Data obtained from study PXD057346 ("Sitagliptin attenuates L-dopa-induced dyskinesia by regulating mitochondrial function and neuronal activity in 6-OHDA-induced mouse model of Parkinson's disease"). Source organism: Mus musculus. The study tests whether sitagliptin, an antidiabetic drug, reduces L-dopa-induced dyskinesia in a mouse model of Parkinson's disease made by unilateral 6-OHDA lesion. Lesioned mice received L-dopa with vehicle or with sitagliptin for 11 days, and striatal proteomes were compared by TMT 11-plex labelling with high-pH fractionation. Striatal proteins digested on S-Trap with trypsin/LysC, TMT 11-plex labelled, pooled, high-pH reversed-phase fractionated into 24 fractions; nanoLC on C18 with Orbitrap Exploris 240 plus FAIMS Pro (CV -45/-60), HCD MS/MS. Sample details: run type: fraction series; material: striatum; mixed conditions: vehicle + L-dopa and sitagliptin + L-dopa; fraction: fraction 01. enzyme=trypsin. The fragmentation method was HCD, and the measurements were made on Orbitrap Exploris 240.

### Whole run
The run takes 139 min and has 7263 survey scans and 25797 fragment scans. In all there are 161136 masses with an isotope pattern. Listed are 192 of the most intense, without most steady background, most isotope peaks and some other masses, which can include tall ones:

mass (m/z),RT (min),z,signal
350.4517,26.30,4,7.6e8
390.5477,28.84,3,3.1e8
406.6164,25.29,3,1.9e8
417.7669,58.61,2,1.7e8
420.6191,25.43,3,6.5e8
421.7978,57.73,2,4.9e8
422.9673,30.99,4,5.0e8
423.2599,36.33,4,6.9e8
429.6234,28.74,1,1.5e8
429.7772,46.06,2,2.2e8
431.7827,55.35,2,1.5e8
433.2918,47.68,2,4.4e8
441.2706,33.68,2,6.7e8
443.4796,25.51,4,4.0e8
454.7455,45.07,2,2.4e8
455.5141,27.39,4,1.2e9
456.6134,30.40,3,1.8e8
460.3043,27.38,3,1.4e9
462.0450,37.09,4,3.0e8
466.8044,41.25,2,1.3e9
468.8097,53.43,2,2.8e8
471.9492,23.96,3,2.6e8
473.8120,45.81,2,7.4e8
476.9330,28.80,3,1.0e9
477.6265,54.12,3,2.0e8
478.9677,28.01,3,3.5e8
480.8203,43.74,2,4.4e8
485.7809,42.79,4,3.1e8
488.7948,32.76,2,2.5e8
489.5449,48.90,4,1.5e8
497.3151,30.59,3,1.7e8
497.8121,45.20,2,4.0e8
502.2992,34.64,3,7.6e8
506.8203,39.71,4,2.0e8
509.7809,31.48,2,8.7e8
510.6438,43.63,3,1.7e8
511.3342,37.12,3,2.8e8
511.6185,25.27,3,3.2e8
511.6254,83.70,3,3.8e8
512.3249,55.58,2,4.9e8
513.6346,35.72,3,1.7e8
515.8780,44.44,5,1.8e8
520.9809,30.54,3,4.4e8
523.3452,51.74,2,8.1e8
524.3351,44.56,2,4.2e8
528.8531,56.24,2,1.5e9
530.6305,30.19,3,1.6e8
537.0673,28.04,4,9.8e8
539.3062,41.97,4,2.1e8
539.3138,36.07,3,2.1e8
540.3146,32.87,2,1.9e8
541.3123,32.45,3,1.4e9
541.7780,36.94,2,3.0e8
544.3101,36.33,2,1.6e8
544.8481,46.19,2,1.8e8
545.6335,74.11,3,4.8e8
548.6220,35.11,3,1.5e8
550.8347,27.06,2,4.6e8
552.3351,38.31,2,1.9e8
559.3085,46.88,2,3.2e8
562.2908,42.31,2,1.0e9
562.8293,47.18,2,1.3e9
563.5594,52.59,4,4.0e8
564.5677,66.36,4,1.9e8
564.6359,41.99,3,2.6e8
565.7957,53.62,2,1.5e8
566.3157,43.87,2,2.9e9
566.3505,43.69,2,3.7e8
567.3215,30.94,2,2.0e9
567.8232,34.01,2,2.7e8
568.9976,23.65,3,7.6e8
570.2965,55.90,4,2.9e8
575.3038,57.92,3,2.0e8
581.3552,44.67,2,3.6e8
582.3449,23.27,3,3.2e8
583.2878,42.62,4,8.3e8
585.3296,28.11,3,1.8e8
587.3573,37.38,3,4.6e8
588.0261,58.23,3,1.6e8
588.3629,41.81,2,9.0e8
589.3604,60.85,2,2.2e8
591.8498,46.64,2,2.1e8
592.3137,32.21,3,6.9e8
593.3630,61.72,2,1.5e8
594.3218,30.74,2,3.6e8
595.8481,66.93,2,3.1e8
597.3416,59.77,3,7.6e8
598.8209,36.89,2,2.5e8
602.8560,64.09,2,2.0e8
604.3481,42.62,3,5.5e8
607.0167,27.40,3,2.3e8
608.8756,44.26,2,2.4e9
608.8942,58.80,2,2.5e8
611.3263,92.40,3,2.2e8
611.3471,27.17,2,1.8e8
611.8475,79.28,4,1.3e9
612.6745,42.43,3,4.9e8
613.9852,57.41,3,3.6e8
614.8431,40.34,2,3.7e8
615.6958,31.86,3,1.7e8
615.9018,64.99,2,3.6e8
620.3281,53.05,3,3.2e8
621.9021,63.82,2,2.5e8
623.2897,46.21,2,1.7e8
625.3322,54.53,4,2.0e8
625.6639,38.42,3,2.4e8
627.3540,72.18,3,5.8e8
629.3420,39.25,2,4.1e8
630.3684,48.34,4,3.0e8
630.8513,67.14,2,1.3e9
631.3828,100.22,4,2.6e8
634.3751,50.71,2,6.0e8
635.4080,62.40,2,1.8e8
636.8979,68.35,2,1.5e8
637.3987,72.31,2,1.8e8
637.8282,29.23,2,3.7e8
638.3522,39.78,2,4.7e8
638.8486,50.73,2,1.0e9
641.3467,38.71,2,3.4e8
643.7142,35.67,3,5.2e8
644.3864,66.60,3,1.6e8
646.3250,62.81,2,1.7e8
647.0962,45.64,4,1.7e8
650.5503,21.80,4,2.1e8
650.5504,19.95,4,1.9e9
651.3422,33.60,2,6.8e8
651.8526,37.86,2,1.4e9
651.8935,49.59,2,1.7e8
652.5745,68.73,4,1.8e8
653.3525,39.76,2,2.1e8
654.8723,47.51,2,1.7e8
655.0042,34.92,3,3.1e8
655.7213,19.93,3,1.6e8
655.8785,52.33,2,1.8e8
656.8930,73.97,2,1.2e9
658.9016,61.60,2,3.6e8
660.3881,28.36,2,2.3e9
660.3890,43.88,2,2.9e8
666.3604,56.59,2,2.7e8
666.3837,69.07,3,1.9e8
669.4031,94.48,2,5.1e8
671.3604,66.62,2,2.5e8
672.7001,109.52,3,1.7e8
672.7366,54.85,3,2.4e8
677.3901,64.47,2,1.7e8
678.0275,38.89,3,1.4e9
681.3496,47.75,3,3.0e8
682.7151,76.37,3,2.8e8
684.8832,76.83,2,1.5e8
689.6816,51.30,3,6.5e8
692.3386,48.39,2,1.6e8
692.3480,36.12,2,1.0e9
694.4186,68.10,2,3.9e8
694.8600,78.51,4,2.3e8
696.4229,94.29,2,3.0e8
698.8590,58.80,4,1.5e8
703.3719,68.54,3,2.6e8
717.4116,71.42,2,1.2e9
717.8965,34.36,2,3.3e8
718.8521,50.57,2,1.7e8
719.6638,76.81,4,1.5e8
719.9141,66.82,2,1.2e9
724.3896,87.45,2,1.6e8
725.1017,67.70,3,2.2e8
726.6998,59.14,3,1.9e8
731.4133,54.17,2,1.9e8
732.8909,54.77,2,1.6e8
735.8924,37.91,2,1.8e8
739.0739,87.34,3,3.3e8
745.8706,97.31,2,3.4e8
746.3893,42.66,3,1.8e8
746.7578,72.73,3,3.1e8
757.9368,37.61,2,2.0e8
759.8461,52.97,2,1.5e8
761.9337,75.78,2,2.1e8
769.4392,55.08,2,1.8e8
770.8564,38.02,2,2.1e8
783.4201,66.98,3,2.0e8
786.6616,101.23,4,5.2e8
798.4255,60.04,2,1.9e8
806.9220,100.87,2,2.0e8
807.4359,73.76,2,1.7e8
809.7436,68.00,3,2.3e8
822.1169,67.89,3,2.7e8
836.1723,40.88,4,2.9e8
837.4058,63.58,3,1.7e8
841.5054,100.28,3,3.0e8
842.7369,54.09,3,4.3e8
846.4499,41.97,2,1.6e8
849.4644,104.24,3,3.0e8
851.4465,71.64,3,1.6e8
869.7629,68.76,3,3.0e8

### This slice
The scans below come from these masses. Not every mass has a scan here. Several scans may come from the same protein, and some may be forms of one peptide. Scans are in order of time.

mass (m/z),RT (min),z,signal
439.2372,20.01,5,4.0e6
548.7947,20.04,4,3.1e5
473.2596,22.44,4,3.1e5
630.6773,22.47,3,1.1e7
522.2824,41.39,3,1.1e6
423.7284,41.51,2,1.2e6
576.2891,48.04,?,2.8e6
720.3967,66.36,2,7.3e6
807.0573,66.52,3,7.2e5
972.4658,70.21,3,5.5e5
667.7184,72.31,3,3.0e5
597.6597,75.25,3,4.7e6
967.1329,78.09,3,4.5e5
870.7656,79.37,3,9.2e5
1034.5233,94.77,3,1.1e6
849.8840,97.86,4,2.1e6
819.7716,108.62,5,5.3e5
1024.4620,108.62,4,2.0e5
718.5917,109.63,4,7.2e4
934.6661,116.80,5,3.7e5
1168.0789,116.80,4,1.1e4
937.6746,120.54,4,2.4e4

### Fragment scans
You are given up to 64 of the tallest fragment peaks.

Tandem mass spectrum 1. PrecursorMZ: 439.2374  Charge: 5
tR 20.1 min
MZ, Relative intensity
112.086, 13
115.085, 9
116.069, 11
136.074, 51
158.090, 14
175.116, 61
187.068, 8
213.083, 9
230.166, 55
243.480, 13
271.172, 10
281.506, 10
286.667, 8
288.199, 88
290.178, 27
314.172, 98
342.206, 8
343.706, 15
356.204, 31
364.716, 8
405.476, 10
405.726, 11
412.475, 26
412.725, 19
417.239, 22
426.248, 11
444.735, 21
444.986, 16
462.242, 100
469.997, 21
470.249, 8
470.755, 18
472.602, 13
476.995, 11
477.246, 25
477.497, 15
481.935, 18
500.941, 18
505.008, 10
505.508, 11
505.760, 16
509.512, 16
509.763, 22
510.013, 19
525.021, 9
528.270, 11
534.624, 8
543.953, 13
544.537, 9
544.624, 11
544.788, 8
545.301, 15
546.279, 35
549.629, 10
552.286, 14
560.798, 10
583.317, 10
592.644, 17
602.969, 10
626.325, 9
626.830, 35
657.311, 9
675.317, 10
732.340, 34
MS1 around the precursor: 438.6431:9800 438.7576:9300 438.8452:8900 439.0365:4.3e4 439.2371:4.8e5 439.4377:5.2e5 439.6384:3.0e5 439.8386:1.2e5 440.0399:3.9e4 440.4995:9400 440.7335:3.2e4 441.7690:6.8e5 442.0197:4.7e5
What each peak is: 175.12 (y1 +R) | 288.20 (y2 +L) | 417.24 (y3 +E) | 546.28 (y4 +E) | 675.32 (y5 +E) | 732.34 (y6 +G) | 545.30 (y7 2+ +K(+229.16)) | 626.83 (y8 2+ +Y) | 602.97 (y13 3+) | 286.67 (b3 2+ +(+229.16)-RGE) | 364.72 (b4 2+ +R) | 243.48 (b4 3+) | 470.76 (b6 2+ +PD) | 314.17 (b6 3+) | 552.29 (b7 2+ +Y) | 549.63 (b10 3+ +K(+229.16)GE) | 592.64 (b11 3+ +E) | 158.09 (y1-NH3) | 271.17 (y2-NH3) | 528.27 (y4-H2O) | 657.31 (y5-H2O) | 356.20 (b4-NH3 2+) | 462.24 (b6-NH3 2+) | 187.07 (internal-GE) | 213.08 (internal-PD) | 112.09 (imm(R-NH3)) | 136.07 (imm(Y)) | 230.17 (intact tag)
Candidate: (+229.16)-RGERPDYK(+229.16)GEEELR, 0.99

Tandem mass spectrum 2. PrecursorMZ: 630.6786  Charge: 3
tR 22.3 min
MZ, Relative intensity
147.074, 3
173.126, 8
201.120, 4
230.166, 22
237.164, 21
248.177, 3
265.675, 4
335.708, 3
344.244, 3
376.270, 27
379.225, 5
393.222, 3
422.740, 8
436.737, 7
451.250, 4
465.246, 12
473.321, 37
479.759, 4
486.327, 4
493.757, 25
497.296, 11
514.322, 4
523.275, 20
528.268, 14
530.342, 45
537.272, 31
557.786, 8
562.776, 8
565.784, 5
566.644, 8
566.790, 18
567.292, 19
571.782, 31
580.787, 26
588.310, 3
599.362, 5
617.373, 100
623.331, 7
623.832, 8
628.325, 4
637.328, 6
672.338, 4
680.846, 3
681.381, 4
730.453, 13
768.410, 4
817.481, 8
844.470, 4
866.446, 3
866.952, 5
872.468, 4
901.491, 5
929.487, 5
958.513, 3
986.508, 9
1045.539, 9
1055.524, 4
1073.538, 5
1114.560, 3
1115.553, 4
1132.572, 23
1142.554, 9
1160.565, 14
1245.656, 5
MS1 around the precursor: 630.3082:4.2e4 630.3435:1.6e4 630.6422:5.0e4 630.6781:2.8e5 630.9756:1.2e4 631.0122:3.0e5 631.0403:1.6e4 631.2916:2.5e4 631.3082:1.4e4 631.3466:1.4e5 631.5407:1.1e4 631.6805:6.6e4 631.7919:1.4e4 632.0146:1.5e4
What each peak is: 376.27 (y1 +K(+229.16)) | 473.32 (y2 +P) | 237.16 (y2 2+) | 530.34 (y3 +G) | 265.68 (y3 2+) | 617.37 (y4 +S) | 730.45 (y5 +I) | 817.48 (y6 +S) | 514.32 (b3 +(+229.16)-RGA) | 393.22 (b6 2+ +PSS) | 872.47 (b7 +S) | 436.74 (b7 2+) | 929.49 (b8 +G) | 465.25 (b8 2+) | 986.51 (b9 +G) | 493.76 (b9 2+) | 1073.54 (b10 +S) | 537.27 (b10 2+) | 1160.57 (b11 +S) | 580.79 (b11 2+) | 637.33 (b12 2+ +I) | 680.85 (b13 2+ +S) | 599.36 (y4-H2O) | 497.30 (b3-NH3) | 681.38 (b5-NH3) | 768.41 (b6-NH3) | 1055.52 (b10-H2O) | 528.27 (b10-H2O 2+) | 1142.55 (b11-H2O) | 571.78 (b11-H2O 2+) | 628.33 (b12-H2O 2+) | 672.34 (b13-NH3 2+) | 486.33 (a3) | 844.47 (a7) | 901.49 (a8) | 958.51 (a9) | 1045.54 (a10) | 1132.57 (a11) | 173.13 (internal-SI-CO) | 201.12 (internal-SI) | 230.17 (intact tag)
Candidate: (+229.16)-RGAPSSSGGSSISGPK(+229.16), 0.99

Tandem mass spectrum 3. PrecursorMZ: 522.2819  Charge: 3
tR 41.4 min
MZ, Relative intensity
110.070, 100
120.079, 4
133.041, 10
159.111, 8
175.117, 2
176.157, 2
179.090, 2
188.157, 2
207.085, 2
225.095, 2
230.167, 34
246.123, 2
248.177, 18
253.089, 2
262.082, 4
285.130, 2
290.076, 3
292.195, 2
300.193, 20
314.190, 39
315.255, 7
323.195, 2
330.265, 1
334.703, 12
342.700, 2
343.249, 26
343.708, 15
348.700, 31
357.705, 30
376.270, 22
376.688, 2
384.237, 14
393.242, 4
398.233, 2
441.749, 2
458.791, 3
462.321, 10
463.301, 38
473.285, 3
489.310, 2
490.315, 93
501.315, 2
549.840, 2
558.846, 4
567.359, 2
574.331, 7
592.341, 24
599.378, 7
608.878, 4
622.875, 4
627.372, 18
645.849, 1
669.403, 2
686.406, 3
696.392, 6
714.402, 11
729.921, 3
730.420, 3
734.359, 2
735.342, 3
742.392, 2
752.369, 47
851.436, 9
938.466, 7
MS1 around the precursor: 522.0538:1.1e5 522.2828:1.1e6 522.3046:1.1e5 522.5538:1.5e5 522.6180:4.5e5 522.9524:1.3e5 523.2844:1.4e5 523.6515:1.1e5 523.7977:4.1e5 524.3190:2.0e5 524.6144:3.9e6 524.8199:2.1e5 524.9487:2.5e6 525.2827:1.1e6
What each peak is: 376.27 (y1 +K(+229.16)) | 463.30 (y2 +S) | 592.34 (y3 +E) | 752.37 (y4 +C(+57.02)) | 376.69 (y4 2+) | 851.44 (y5 +V) | 938.47 (y6 +S) | 343.25 (b1 +(+229.16)-L) | 490.32 (b2 +F) | 627.37 (b3 +H) | 314.19 (b3 2+) | 714.40 (b4 +S) | 357.71 (b4 2+) | 574.33 (y3-H2O) | 734.36 (y4-H2O) | 735.34 (y4-NH3) | 696.39 (b4-H2O) | 348.70 (b4-H2O 2+) | 398.23 (b5-H2O 2+) | 315.26 (a1) | 462.32 (a2) | 599.38 (a3) | 686.41 (a4) | 207.09 (internal-HS-H2O) | 225.10 (internal-HS) | 262.08 (internal-C(+57.02)E-CO) | 285.13 (internal-FH) | 290.08 (internal-C(+57.02)E) | 110.07 (imm(H)) | 120.08 (imm(F)) | 133.04 (imm(C(cam))) | 230.17 (intact tag)
Candidate: (+229.16)-LFHSVC(+57.02)ESK(+229.16), 0.99

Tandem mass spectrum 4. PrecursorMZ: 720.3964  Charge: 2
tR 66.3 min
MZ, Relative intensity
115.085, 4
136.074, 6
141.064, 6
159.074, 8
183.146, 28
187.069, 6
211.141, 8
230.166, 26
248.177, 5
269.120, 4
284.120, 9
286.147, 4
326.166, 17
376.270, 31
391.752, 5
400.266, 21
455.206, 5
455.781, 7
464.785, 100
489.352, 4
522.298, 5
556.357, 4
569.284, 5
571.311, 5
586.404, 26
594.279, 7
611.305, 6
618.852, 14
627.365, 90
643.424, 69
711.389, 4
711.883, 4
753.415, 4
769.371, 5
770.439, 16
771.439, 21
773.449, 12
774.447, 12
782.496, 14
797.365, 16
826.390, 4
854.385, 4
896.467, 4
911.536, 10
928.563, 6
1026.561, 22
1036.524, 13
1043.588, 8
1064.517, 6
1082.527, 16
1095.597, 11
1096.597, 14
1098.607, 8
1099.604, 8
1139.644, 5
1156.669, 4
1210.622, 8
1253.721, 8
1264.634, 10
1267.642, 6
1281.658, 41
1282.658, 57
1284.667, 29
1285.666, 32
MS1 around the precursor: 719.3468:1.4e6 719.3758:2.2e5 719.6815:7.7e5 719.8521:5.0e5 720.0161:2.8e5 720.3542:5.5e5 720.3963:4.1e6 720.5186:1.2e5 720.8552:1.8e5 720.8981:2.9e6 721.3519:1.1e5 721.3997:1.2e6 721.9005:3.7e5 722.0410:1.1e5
What each peak is: no ion series assigned
Candidate: unassigned

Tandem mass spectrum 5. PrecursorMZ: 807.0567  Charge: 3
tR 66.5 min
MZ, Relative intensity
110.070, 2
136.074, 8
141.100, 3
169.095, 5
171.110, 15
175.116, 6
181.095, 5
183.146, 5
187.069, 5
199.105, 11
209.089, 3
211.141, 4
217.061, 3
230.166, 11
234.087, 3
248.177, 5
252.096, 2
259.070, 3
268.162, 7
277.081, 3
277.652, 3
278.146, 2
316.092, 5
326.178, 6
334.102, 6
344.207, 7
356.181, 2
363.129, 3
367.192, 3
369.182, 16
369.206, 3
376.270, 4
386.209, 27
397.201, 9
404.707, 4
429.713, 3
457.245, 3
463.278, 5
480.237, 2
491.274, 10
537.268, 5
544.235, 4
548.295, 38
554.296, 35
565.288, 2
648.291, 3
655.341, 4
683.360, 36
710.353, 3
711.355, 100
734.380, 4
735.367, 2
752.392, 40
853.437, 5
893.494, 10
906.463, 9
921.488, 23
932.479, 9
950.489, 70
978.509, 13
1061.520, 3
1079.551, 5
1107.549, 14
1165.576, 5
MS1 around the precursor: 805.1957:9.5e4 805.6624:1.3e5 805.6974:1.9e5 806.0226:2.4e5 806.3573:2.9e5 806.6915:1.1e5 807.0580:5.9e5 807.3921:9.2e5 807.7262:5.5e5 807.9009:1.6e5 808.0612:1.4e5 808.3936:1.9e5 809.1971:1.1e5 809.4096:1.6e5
What each peak is: 175.12 (y1 +R) | 386.21 (y4 +PGG) | 457.25 (y5 +A) | 554.30 (y6 +P) | 277.65 (y6 2+) | 655.34 (y7 +T) | 752.39 (y8 +P) | 853.44 (y9 +T) | 950.49 (y10 +P) | 1165.58 (y12 +SQ) | 344.21 (b1 +(+229.16)-N) | 491.27 (b2 +F) | 548.30 (b3 +G) | 711.36 (b4 +Y) | 921.49 (b6 +PL) | 978.51 (b7 +G) | 1107.55 (b8 +E) | 369.18 (y4-NH3) | 537.27 (y6-NH3) | 734.38 (y8-H2O) | 735.37 (y8-NH3) | 932.48 (y10-H2O) | 1061.52 (y11-NH3) | 648.29 (y13-NH3 2+) | 463.28 (a2) | 683.36 (a4) | 893.49 (a6) | 1079.55 (a8) | 141.10 (internal-PA-CO) | 169.10 (internal-PA) | 171.11 (internal-LG) | 181.10 (internal-PT-H2O) | 183.15 (internal-PL-CO) | 187.07 (internal-GE) | 199.11 (internal-PT) | 211.14 (internal-PL) | 259.07 (internal-EM(+15.99)-H2O) | 268.16 (internal-PLG) | 277.08 (internal-EM(+15.99)) | 316.09 (internal-GEM(+15.99)-H2O) | 334.10 (internal-GEM(+15.99)) | 363.13 (internal-M(+15.99)SQ) | 367.19 (internal-PTPA) | 397.20 (internal-PLGE) | 544.24 (internal-PLGEM(+15.99)) | 565.29 (internal-PTPTPA) | 136.07 (imm(Y)) | 230.17 (intact tag)
Candidate: (+229.16)-NFGYPLGEM(+15.99)SQPTPTPAPGGR, 0.99

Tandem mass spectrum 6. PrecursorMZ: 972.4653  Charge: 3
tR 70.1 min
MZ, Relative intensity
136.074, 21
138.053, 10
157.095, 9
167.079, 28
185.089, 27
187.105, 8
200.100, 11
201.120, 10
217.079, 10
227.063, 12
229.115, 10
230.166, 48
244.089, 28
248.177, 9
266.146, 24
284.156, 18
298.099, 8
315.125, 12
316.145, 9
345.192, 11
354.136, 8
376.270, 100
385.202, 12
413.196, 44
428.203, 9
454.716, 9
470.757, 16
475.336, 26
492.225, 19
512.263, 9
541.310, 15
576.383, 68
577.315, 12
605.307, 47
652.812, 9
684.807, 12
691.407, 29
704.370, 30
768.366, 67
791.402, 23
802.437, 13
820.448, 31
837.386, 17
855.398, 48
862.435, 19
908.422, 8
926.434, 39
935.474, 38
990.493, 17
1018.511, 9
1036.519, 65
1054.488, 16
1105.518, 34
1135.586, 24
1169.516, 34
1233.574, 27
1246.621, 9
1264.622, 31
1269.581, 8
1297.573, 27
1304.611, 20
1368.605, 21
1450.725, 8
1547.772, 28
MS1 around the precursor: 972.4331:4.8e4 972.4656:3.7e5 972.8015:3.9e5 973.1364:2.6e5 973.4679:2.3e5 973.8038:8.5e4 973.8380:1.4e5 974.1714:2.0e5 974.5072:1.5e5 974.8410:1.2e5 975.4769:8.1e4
What each peak is: 376.27 (y1 +K(+229.16)) | 475.34 (y2 +V) | 576.38 (y3 +T) | 691.41 (y4 +D) | 820.45 (y5 +E) | 935.47 (y6 +D) | 1036.52 (y7 +T) | 1135.59 (y8 +V) | 1264.62 (y9 +E) | 1450.73 (y11 +SV) | 1547.77 (y12 +P) | 345.19 (b1 +(+229.16)-D) | 492.23 (b2 +M(+15.99)) | 605.31 (b3 +L) | 768.37 (b4 +Y) | 855.40 (b5 +S) | 926.43 (b6 +A) | 1054.49 (b7 +Q) | 1169.52 (b8 +D) | 1297.57 (b9 +Q) | 1368.61 (b10 +A) | 802.44 (y5-H2O) | 1018.51 (y7-H2O) | 1246.62 (y9-H2O) | 541.31 (b3-CH4SO) | 704.37 (b4-CH4SO) | 791.40 (b5-CH4SO) | 837.39 (b5-H2O) | 862.44 (b6-CH4SO) | 908.42 (b6-H2O) | 990.49 (b7-CH4SO) | 1105.52 (b8-CH4SO) | 1233.57 (b9-CH4SO) | 1304.61 (b10-CH4SO) | 577.32 (a3) | 1269.58 (a9) | 157.10 (internal-PS-CO) | 167.08 (internal-PS-H2O) | 185.09 (internal-PS) | 187.11 (internal-SV) | 200.10 (internal-AQ) | 201.12 (internal-VT) | 217.08 (internal-TD) | 229.12 (internal-VE) | 244.09 (internal-QD) | 266.15 (internal-PSV-H2O) | 284.16 (internal-PSV) | 315.13 (internal-AQD) | 316.15 (internal-SVE) | 413.20 (internal-PSVE) | 512.26 (internal-PSVEV) | 136.07 (imm(Y)) | 230.17 (intact tag)
Candidate: (+229.16)-DM(+15.99)LYSAQDQAPSVEVTDEDTVK(+229.16), 0.99

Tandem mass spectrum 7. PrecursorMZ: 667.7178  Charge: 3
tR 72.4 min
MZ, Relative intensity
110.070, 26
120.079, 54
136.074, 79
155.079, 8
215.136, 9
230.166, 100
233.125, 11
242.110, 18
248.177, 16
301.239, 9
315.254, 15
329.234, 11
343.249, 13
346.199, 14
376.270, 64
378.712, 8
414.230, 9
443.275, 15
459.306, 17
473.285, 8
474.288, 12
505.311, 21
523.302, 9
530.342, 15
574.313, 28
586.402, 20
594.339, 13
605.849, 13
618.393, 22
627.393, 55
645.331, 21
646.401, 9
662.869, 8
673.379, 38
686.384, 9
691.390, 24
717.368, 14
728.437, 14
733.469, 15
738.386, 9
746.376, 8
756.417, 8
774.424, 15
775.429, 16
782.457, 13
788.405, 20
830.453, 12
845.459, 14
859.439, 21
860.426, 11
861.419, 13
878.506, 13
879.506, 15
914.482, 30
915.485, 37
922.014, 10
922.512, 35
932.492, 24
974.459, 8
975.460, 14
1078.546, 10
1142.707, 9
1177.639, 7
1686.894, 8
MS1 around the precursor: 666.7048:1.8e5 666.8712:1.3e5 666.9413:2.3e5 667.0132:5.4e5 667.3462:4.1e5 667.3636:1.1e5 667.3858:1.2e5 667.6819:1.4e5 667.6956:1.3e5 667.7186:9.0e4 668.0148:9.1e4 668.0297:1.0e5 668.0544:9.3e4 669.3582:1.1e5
What each peak is: 376.27 (y1 +K(+229.16)) | 586.40 (y3 +PL) | 733.47 (y4 +F) | 1142.71 (y8) | 343.25 (b1 +(+229.16)-I) | 474.29 (b2 +M) | 717.37 (b4 +EN) | 788.41 (b5 +A) | 859.44 (b6 +A) | 315.25 (a1) | 120.08 (imm(F)) | 230.17 (intact tag)
Candidate: (+229.16)-IMENAAPGVRFPLK(+229.16), 0.99
Probable second peptide in the scan: (+229.16)-VGSGDTNNFPYLEK(+229.16) [z=3] - 473.29 (b3) | 505.31 (y2) | 618.39 (y3) | 645.33 (b5) | 746.38 (b6) | 878.51 (y5) | 974.46 (b8)

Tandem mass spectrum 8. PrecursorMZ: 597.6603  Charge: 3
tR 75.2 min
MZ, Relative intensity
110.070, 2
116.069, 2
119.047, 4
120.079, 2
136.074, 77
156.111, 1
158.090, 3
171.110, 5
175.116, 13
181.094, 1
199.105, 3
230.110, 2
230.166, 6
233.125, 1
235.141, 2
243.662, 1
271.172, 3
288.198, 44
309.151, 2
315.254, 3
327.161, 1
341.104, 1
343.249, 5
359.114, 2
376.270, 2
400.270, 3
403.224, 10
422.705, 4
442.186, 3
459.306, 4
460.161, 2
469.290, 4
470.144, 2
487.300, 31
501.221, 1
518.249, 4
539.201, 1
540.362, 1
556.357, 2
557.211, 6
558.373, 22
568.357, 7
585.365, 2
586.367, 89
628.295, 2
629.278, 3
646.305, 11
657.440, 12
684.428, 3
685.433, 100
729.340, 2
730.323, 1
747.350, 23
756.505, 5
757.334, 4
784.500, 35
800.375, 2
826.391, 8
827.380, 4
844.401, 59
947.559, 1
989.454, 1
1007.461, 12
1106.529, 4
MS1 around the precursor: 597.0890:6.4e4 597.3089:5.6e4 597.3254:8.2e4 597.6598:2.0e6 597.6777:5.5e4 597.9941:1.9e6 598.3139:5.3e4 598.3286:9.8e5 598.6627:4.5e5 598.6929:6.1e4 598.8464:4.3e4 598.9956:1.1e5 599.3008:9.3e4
What each peak is: 175.12 (y1 +R) | 288.20 (y2 +L) | 403.22 (y3 +D) | 518.25 (y4 +D) | 646.31 (y5 +Q) | 747.35 (y6 +T) | 844.40 (y7 +P) | 422.71 (y7 2+) | 1007.46 (y8 +Y) | 1106.53 (y9 +V) | 343.25 (b1 +(+229.16)-I) | 400.27 (b2 +G) | 487.30 (b3 +S) | 586.37 (b4 +V) | 685.43 (b5 +V) | 784.50 (b6 +V) | 947.56 (b7 +Y) | 158.09 (y1-NH3) | 271.17 (y2-NH3) | 501.22 (y4-NH3) | 628.30 (y5-H2O) | 629.28 (y5-NH3) | 729.34 (y6-H2O) | 730.32 (y6-NH3) | 826.39 (y7-H2O) | 827.38 (y7-NH3) | 989.45 (y8-H2O) | 469.29 (b3-H2O) | 568.36 (b4-H2O) | 315.25 (a1) | 459.31 (a3) | 558.37 (a4) | 657.44 (a5) | 756.51 (a6) | 171.11 (internal-PT-CO) | 181.09 (internal-PT-H2O) | 199.11 (internal-PT) | 230.11 (internal-TQ) | 309.15 (internal-PTQ-H2O) | 327.16 (internal-PTQ) | 359.11 (internal-QDD) | 442.19 (internal-PTQD) | 460.16 (internal-TQDD) | 557.21 (internal-PTQDD) | 136.07 (imm(Y)) | 230.17 (intact tag)
Candidate: (+229.16)-IGSVVVYPTQDDLR, 0.99

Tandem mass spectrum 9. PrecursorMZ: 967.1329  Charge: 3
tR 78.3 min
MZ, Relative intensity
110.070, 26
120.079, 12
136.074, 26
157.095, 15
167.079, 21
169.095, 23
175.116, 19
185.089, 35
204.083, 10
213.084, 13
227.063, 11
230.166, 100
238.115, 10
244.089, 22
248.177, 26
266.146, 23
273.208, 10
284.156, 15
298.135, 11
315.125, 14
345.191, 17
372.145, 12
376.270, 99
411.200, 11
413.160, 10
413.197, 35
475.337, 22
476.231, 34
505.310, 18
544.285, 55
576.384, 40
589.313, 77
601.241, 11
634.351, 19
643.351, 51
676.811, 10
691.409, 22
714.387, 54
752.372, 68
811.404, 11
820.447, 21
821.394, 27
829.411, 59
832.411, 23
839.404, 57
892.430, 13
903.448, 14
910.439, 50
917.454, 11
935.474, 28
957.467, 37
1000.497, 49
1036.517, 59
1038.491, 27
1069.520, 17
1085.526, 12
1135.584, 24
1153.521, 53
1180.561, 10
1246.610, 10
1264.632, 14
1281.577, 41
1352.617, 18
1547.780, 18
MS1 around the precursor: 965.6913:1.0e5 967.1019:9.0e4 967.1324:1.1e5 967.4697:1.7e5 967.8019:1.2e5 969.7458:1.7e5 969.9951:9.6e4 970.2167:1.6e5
Relative to scan 6, this peptide measures about 16.00 Da lighter. Recurring here: that scan's y3, y4, y5, y6, y7, y8, y9 and y12. Moved by the same mass: that scan's b2 to 476.23, b3 to 589.31, b4 to 752.37, b5 to 839.40, b6 to 910.44.
What each peak is: 376.27 (y1 +K(+229.16)) | 475.34 (y2 +V) | 576.38 (y3 +T) | 691.41 (y4 +D) | 820.45 (y5 +E) | 935.47 (y6 +D) | 1036.52 (y7 +T) | 1135.58 (y8 +V) | 1264.63 (y9 +E) | 1547.78 (y12 +PSV) | 345.19 (b1 +(+229.16)-D) | 476.23 (b2 +M) | 589.31 (b3 +L) | 752.37 (b4 +Y) | 839.40 (b5 +S) | 910.44 (b6 +A) | 1038.49 (b7 +Q) | 1153.52 (b8 +D) | 1281.58 (b9 +Q) | 1352.62 (b10 +A) | 1246.61 (y9-H2O) | 821.39 (b5-H2O) | 892.43 (b6-H2O) | 811.40 (a5) | 157.10 (internal-PS-CO) | 167.08 (internal-PS-H2O) | 169.10 (internal-AP) | 185.09 (internal-PS) | 244.09 (internal-QD) | 266.15 (internal-PSV-H2O) | 284.16 (internal-PSV) | 315.13 (internal-AQD) | 372.15 (internal-QDQ) | 413.20 (internal-PSVE) | 136.07 (imm(Y)) | 230.17 (intact tag)
Candidate: (+229.16)-DMLYSAQDQAPSVEVTDEDTVK(+229.16), 0.99

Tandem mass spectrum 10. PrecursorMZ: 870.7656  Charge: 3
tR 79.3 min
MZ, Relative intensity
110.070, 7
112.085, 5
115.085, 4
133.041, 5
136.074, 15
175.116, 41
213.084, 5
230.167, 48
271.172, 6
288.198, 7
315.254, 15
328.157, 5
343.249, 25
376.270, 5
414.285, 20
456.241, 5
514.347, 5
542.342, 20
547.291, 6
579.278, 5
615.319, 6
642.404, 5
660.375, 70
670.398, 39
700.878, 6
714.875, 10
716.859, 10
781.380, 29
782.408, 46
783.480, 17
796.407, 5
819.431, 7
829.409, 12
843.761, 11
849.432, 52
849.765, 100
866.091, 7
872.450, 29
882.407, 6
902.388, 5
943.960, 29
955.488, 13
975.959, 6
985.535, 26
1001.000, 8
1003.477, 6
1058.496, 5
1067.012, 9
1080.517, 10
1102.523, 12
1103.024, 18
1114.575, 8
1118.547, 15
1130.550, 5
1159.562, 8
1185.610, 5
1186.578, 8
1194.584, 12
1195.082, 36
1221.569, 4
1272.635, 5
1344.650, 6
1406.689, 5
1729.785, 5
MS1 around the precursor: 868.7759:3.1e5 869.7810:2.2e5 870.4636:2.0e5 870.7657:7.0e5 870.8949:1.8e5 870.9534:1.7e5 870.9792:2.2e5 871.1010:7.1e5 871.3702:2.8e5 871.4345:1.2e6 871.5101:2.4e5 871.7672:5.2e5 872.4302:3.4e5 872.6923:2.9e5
What each peak is: 175.12 (y1 +R) | 288.20 (y2 +I) | 547.29 (y4 +C(+57.02)V) | 660.38 (y5 +I) | 872.45 (y7 +PD) | 343.25 (b1 +(+229.16)-L) | 414.29 (b2 +A) | 542.34 (b3 +Q) | 670.40 (b4 +Q) | 783.48 (b5 +I) | 985.54 (b7 +SD) | 1114.58 (b8 +E) | 1185.61 (b9 +A) | 1272.64 (b10 +S) | 714.88 (b11 2+ +R) | 796.41 (b12 2+ +Y) | 975.96 (b15 2+ +M(+15.99)PD) | 271.17 (y2-NH3) | 955.49 (y8-CH4SO) | 1118.55 (y9-CH4SO) | 315.25 (a1) | 514.35 (a3) | 642.40 (a4) | 849.43 (precursor-CH4SO 3+) | 328.16 (internal-AQQ) | 112.09 (imm(R-NH3)) | 133.04 (imm(C(cam))) | 136.07 (imm(Y)) | 230.17 (intact tag) | 849.77 (precursor-CH4SO 3+ M+1)
Candidate: (+229.16)-LAQQISDEASRYM(+15.99)PDIC(+57.02)VIR, 0.99

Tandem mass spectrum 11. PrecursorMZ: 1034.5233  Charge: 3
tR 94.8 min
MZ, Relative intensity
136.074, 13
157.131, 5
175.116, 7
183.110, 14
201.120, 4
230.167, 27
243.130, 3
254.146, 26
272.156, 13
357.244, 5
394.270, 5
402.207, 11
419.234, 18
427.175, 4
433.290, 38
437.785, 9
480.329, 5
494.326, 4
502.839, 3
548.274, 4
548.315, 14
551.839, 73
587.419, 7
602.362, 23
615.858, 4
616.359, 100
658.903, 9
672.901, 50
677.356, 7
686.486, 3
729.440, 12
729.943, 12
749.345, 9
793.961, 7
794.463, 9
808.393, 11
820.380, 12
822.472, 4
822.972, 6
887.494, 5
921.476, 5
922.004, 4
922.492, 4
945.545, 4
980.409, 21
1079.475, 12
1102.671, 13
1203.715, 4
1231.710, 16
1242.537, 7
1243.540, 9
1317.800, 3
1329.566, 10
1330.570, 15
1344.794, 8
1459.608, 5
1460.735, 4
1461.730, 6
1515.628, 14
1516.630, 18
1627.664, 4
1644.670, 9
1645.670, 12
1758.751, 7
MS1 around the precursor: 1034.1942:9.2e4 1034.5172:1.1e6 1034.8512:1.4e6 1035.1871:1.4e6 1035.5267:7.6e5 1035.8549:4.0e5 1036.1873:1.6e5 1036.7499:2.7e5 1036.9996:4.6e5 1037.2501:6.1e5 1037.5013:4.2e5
What each peak is: 175.12 (y1 +R) | 419.23 (y3 +PF) | 548.27 (y4 +E) | 749.35 (y6 +SN) | 820.38 (y7 +A) | 980.41 (y8 +C(+57.02)) | 1079.48 (y9 +V) | 1242.54 (y10 +Y) | 1329.57 (y11 +S) | 1515.63 (y13 +GE) | 1644.67 (y14 +E) | 587.42 (b1 +(+229.16)-K(+229.16)) | 686.49 (b2 +V) | 394.27 (b3 2+ +T) | 437.79 (b4 2+ +S) | 494.33 (b5 2+ +L) | 1102.67 (b6 +D) | 551.84 (b6 2+) | 1231.71 (b7 +E) | 616.36 (b7 2+) | 1344.79 (b8 +L) | 672.90 (b8 2+) | 729.44 (b9 2+ +L) | 793.96 (b10 2+ +E) | 822.47 (b11 2+ +G) | 402.21 (y3-NH3) | 1203.72 (a7) | 183.11 (internal-VT-H2O) | 201.12 (internal-VT) | 243.13 (internal-EL) | 136.07 (imm(Y)) | 230.17 (intact tag) | 729.94 (b9 2+ M+1) | 794.46 (b10 2+ M+1) | 822.97 (b11 2+ M+1) | 1243.54 (y10 M+1) | 1330.57 (y11 M+1) | 1516.63 (y13 M+1) | 1645.67 (y14 M+1)
Candidate: (+229.16)-K(+229.16)VTSLDELLEGESYVC(+57.02)ASNEPFR, 0.99

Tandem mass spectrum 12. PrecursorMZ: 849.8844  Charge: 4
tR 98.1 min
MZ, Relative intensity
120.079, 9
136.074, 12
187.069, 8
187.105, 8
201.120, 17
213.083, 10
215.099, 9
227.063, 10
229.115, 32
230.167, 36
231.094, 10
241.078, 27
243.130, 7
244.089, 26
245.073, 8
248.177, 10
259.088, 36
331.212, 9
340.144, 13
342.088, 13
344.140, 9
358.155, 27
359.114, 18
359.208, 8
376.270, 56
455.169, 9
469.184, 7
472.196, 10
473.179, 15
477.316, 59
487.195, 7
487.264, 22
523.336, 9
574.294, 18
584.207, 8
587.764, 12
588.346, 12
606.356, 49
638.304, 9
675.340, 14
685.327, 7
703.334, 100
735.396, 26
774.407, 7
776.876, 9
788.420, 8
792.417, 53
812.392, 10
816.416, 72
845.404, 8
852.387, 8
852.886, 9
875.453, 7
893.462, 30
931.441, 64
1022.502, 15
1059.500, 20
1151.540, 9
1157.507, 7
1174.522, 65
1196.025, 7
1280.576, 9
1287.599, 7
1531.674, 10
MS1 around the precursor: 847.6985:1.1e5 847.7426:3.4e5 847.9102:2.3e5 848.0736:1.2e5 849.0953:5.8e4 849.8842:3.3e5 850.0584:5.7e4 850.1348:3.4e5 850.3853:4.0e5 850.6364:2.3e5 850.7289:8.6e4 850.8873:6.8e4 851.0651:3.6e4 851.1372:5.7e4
What each peak is: 376.27 (y1 +K(+229.16)) | 477.32 (y2 +T) | 606.36 (y3 +E) | 735.40 (y4 +E) | 792.42 (y5 +G) | 893.46 (y6 +T) | 1022.50 (y7 +E) | 1151.54 (y8 +E) | 1280.58 (y9 +E) | 359.21 (b1 +(+229.16)-E) | 487.26 (b2 +Q) | 574.29 (b3 +S) | 703.33 (b4 +E) | 816.42 (b5 +L) | 931.44 (b6 +D) | 1059.50 (b7 +Q) | 1174.52 (b8 +D) | 1287.60 (b9 +L) | 1531.67 (b11 +ED) | 588.35 (y3-H2O) | 774.41 (y5-H2O) | 875.45 (y6-H2O) | 685.33 (b4-H2O) | 1157.51 (b8-NH3) | 331.21 (a1) | 675.34 (a4) | 788.42 (a5) | 187.07 (internal-GE) | 187.11 (internal-DV-CO) | 201.12 (internal-LD-CO) | 213.08 (internal-ET-H2O) | 215.10 (internal-DV) | 227.06 (internal-ED-H2O) | 229.12 (internal-LD) | 231.09 (internal-ET) | 241.08 (internal-EE-H2O) | 243.13 (internal-EL) | 244.09 (internal-DQ) | 245.07 (internal-ED) | 259.09 (internal-EE) | 340.14 (internal-ELD-H2O) | 344.14 (internal-EDV) | 358.16 (internal-ELD) | 359.11 (internal-DQD) | 472.20 (internal-LDQD) | 473.18 (internal-DLED) | 487.20 (internal-EEVE) | 230.17 (intact tag)
Candidate: (+229.16)-EQSELDQDLEDVEEVEEEETGEETK(+229.16), 0.99

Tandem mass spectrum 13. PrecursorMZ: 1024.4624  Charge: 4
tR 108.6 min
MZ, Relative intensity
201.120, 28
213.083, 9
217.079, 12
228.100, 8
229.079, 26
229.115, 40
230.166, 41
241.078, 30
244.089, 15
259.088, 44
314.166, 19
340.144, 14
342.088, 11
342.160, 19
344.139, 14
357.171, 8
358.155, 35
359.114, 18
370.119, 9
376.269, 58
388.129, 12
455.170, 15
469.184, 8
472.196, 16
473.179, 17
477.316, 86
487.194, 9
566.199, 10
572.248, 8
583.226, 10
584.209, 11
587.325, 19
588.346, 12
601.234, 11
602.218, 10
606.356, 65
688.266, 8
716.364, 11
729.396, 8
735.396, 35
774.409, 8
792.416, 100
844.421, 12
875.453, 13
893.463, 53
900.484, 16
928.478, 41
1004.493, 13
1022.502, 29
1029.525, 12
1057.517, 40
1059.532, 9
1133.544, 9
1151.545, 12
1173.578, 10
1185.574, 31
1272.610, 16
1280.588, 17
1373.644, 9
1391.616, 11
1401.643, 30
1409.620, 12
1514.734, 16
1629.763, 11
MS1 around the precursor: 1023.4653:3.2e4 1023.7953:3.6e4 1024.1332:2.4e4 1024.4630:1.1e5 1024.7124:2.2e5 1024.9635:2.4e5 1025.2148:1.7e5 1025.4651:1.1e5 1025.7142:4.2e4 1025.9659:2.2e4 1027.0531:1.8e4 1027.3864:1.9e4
Compared with scan 12, the neutral mass is about 698.31 Da heavier. Shared peaks include scan 12's y2, y3, y4, y5, y6, y7, y8 and y9. Shifted by that mass: that scan's b1 to 1057.52 (b7 here), b2 to 1185.57 (b8 here), b3 to 1272.61 (b9 here), b4 to 1401.64 (b10 here), b5 to 1514.73 (b11 here).
What each peak is: 376.27 (y1 +K(+229.16)) | 477.32 (y2 +T) | 606.36 (y3 +E) | 735.40 (y4 +E) | 792.42 (y5 +G) | 893.46 (y6 +T) | 1022.50 (y7 +E) | 1151.55 (y8 +E) | 1280.59 (y9 +E) | 1409.62 (y10 +E) | 229.08 (b2 +(+42.01)-AD) | 342.16 (b3 +I) | 928.48 (b6 +DNK(+229.16)) | 1057.52 (b7 +E) | 1185.57 (b8 +Q) | 1272.61 (b9 +S) | 1401.64 (b10 +E) | 1514.73 (b11 +L) | 1629.76 (b12 +D) | 588.35 (y3-H2O) | 774.41 (y5-H2O) | 875.45 (y6-H2O) | 1004.49 (y7-H2O) | 1133.54 (y8-H2O) | 1391.62 (y10-H2O) | 314.17 (a3) | 900.48 (a6) | 1029.53 (a7) | 1373.64 (a10) | 201.12 (internal-DI-CO) | 217.08 (internal-SE) | 229.12 (internal-DI) | 241.08 (internal-EE-H2O) | 244.09 (internal-DQ) | 259.09 (internal-EE) | 340.14 (internal-ELD-H2O) | 344.14 (internal-DID) | 357.17 (internal-LDQ) | 358.16 (internal-ELD) | 359.11 (internal-DQD) | 370.12 (internal-EEE-H2O) | 388.13 (internal-EEE) | 472.20 (internal-LDQD) | 473.18 (internal-DLED) | 487.19 (internal-EEVE) | 587.33 (internal-DNK(+229.16)) | 716.36 (internal-DNK(+229.16)E) | 729.40 (internal-NK(+229.16)EQ) | 230.17 (intact tag)
Candidate: (+42.01)-ADIDNK(+229.16)EQSELDQDLEDVEEVEEEETGEETK(+229.16), 0.99

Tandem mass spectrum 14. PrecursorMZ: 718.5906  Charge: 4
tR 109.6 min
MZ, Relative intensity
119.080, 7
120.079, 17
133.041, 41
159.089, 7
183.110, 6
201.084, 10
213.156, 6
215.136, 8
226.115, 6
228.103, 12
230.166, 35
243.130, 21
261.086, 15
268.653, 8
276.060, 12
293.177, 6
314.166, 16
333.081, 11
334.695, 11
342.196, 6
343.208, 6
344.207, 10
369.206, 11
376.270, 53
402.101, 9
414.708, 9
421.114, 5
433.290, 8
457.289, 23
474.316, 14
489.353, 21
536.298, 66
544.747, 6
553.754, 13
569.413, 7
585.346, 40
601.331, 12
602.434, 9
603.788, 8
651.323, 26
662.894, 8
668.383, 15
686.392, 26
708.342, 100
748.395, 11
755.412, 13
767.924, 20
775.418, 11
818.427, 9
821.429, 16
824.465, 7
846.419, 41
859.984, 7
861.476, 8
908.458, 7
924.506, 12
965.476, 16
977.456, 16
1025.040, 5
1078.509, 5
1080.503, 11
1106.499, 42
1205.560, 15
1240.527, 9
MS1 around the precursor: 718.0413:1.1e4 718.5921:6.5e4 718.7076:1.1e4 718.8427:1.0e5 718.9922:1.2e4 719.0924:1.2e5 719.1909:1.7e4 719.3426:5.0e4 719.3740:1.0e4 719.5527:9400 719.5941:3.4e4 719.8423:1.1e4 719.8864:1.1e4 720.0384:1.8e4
What each peak is: 376.27 (y1 +K(+229.16)) | 536.30 (y2 +C(+57.02)) | 268.65 (y2 2+) | 651.32 (y3 +D) | 708.34 (y4 +G) | 821.43 (y5 +L) | 908.46 (y6 +S) | 965.48 (y7 +G) | 1080.50 (y8 +D) | 1240.53 (y9 +C(+57.02)) | 344.21 (b1 +(+229.16)-N) | 457.29 (b2 +L) | 585.35 (b3 +Q) | 686.39 (b4 +T) | 846.42 (b5 +C(+57.02)) | 977.46 (b6 +M) | 1106.50 (b7 +E) | 1205.56 (b8 +V) | 668.38 (b4-H2O) | 818.43 (a5) | 1078.51 (a7) | 201.08 (internal-EA) | 213.16 (internal-VL) | 215.14 (internal-LE-CO) | 243.13 (internal-LE) | 261.09 (internal-ME) | 276.06 (internal-C(+57.02)D) | 314.17 (internal-LEA) | 333.08 (internal-C(+57.02)DG) | 342.20 (internal-EVL) | 421.11 (internal-C(+57.02)ME) | 133.04 (imm(C(cam))) | 230.17 (intact tag)
Candidate: (+229.16)-NLQTC(+57.02)MEVLEALC(+57.02)DGSLGDC(+57.02)K(+229.16), 0.99

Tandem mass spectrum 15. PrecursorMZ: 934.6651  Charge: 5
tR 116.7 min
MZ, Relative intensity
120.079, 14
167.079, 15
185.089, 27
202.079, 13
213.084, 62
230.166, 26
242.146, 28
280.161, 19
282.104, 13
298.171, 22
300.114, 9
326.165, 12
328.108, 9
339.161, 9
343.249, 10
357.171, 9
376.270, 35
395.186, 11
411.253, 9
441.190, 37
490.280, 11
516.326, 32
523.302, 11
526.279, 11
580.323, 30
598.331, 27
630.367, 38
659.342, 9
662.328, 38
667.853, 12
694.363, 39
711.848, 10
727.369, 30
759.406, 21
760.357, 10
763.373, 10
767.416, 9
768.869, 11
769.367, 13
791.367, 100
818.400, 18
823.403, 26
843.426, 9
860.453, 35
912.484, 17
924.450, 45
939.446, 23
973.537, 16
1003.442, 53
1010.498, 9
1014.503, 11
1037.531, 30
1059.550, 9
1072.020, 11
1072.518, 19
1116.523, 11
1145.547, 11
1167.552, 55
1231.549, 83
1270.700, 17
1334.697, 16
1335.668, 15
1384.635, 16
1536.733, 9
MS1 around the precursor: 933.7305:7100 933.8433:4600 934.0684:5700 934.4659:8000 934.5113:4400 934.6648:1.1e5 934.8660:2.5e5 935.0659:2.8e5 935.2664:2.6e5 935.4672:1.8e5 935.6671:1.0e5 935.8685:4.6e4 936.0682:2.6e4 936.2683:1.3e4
What each peak is: 376.27 (y1 +K(+229.16)) | 523.30 (y2 +M(+15.99)) | 580.32 (y3 +G) | 694.36 (y4 +N) | 823.40 (y5 +E) | 924.45 (y6 +T) | 1037.53 (y7 +L) | 1334.70 (y10 +PSL) | 667.85 (y10 2+) | 343.25 (b1 +(+229.16)-L) | 490.28 (b2 +M(+15.99)) | 662.33 (b4 +GD) | 791.37 (b5 +E) | 1003.44 (b7 +PD) | 1116.52 (b8 +L) | 1231.55 (b9 +D) | 1014.50 (b14 2+) | 1072.02 (b15 2+ +D) | 1145.55 (b16 2+ +F) | 516.33 (y3-CH4SO) | 630.37 (y4-CH4SO) | 759.41 (y5-CH4SO) | 860.45 (y6-CH4SO) | 973.54 (y7-CH4SO) | 1270.70 (y10-CH4SO) | 659.34 (y10-NH3 2+) | 598.33 (b4-CH4SO) | 727.37 (b5-CH4SO) | 939.45 (b7-CH4SO) | 1167.55 (b9-CH4SO) | 763.37 (a5) | 167.08 (internal-PS-H2O) | 185.09 (internal-PS) | 202.08 (internal-SN) | 213.08 (internal-PD) | 242.15 (internal-LQ) | 280.16 (internal-PSL-H2O) | 282.10 (internal-DPS-H2O) | 298.17 (internal-PSL) | 300.11 (internal-DPS) | 326.17 (internal-PDL) | 328.11 (internal-DPD) | 357.17 (internal-QLD) | 411.25 (internal-PSLL) | 441.19 (internal-PDLD) | 767.42 (internal-K(+229.16)DFF) | 912.48 (internal-PDINK(+229.16)D) | 120.08 (imm(F)) | 230.17 (intact tag) | 1072.52 (b15 2+ M+1)
Candidate: (+229.16)-LM(+15.99)GDEPDLDPDINK(+229.16)DFFESNVLQLDPSLLTENGM(+15.99)K(+229.16), 0.99

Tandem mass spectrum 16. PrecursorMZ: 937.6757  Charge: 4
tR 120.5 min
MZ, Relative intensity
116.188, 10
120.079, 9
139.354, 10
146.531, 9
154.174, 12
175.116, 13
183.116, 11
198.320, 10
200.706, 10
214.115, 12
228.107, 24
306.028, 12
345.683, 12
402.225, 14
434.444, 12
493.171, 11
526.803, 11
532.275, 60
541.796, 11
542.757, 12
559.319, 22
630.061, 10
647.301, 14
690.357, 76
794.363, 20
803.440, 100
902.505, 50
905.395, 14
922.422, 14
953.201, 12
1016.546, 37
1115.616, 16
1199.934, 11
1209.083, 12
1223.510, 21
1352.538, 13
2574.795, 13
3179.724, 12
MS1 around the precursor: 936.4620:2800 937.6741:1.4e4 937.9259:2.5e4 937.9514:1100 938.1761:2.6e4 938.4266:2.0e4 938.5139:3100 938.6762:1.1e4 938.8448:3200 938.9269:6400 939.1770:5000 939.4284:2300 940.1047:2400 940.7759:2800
What each peak is: 175.12 (y1 +R) | 532.28 (y6) | 647.30 (y7 +D) | 794.36 (y8 +F) | 922.42 (y9 +Q) | 1223.51 (y12 +GED) | 1352.54 (y13 +E) | 559.32 (b3 +(+229.16)-VTE) | 690.36 (b4 +M) | 803.44 (b5 +L) | 902.51 (b6 +V) | 1016.55 (b7 +N) | 1115.62 (b8 +V) | 905.40 (y9-NH3) | 214.12 (internal-VN) | 120.08 (imm(F))
Candidate: (+229.16)-VTEMLVNVLSIC(+57.02)SDDELM(+15.99)TEGEDQFDGSAAAR, 0.90

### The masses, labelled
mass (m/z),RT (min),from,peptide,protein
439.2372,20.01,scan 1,(+229.16)-RGERPDYK(+229.16)GEEELR,Srrm2
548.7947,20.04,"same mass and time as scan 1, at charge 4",(+229.16)-RGERPDYK(+229.16)GEEELR,Srrm2
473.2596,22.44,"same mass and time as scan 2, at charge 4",(+229.16)-RGAPSSSGGSSISGPK(+229.16),Dclk2
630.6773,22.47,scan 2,(+229.16)-RGAPSSSGGSSISGPK(+229.16),Dclk2
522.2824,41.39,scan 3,(+229.16)-LFHSVC(+57.02)ESK(+229.16),Naa15
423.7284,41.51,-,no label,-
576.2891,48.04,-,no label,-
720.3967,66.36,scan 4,no label,-
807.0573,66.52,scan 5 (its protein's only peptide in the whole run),(+229.16)-NFGYPLGEM(+15.99)SQPTPTPAPGGR,Tab1 (rests on one peptide)
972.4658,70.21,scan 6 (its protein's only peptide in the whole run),(+229.16)-DM(+15.99)LYSAQDQAPSVEVTDEDTVK(+229.16),Xpr1 (rests on one peptide)
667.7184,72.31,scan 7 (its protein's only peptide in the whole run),(+229.16)-IMENAAPGVRFPLK(+229.16),Pcdhga7 (rests on one peptide)
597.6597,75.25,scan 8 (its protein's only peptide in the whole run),(+229.16)-IGSVVVYPTQDDLR,Tmem132b (rests on one peptide)
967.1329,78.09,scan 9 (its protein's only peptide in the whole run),(+229.16)-DMLYSAQDQAPSVEVTDEDTVK(+229.16),Xpr1 (rests on one peptide)
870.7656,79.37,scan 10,(+229.16)-LAQQISDEASRYM(+15.99)PDIC(+57.02)VIR,Usp9x
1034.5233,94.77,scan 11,(+229.16)-K(+229.16)VTSLDELLEGESYVC(+57.02)ASNEPFR,Dclk2
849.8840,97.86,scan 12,(+229.16)-EQSELDQDLEDVEEVEEEETGEETK(+229.16),Nap1l1
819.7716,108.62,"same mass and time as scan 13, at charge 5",(+42.01)-ADIDNK(+229.16)EQSELDQDLEDVEEVEEEETGEETK(+229.16),Nap1l1
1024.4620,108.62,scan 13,(+42.01)-ADIDNK(+229.16)EQSELDQDLEDVEEVEEEETGEETK(+229.16),Nap1l1
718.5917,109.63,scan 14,(+229.16)-NLQTC(+57.02)MEVLEALC(+57.02)DGSLGDC(+57.02)K(+229.16),Naa15
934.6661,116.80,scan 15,(+229.16)-LM(+15.99)GDEPDLDPDINK(+229.16)DFFESNVLQLDPSLLTENGM(+15.99)K(+229.16),Usp9x
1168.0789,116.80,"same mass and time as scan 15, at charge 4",(+229.16)-LM(+15.99)GDEPDLDPDINK(+229.16)DFFESNVLQLDPSLLTENGM(+15.99)K(+229.16),Usp9x
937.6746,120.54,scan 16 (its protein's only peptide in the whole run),(+229.16)-VTEMLVNVLSIC(+57.02)SDDELM(+15.99)TEGEDQFDGSAAAR,a variant or close relative of Ppp3cb (rests on one peptide)

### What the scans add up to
- Scans 2 and 11: 2 peptides of Serine/threonine-protein kinase DCLK2 (Dclk2, Q6PGN3). These scans cover residues 25-40 and 131-153 of its 756 residues.
- Scans 3 and 14: 2 peptides of N-alpha-acetyltransferase 15, NatA auxiliary subunit (Naa15, Q80UM3). These scans cover residues 715-723 and 797-817 of its 865 residues.
- Scans 10 and 15: 2 peptides of Ubiquitin carboxyl-terminal hydrolase 9X (Usp9x, P70398). These scans cover residues 704-738 and 1221-1240 of its 2559 residues.
- Scans 12 and 13: 2 peptides of Nucleosome assembly protein 1-like 1 (Nap1l1, P28656). These scans cover residues 2-32 of its 391 residues.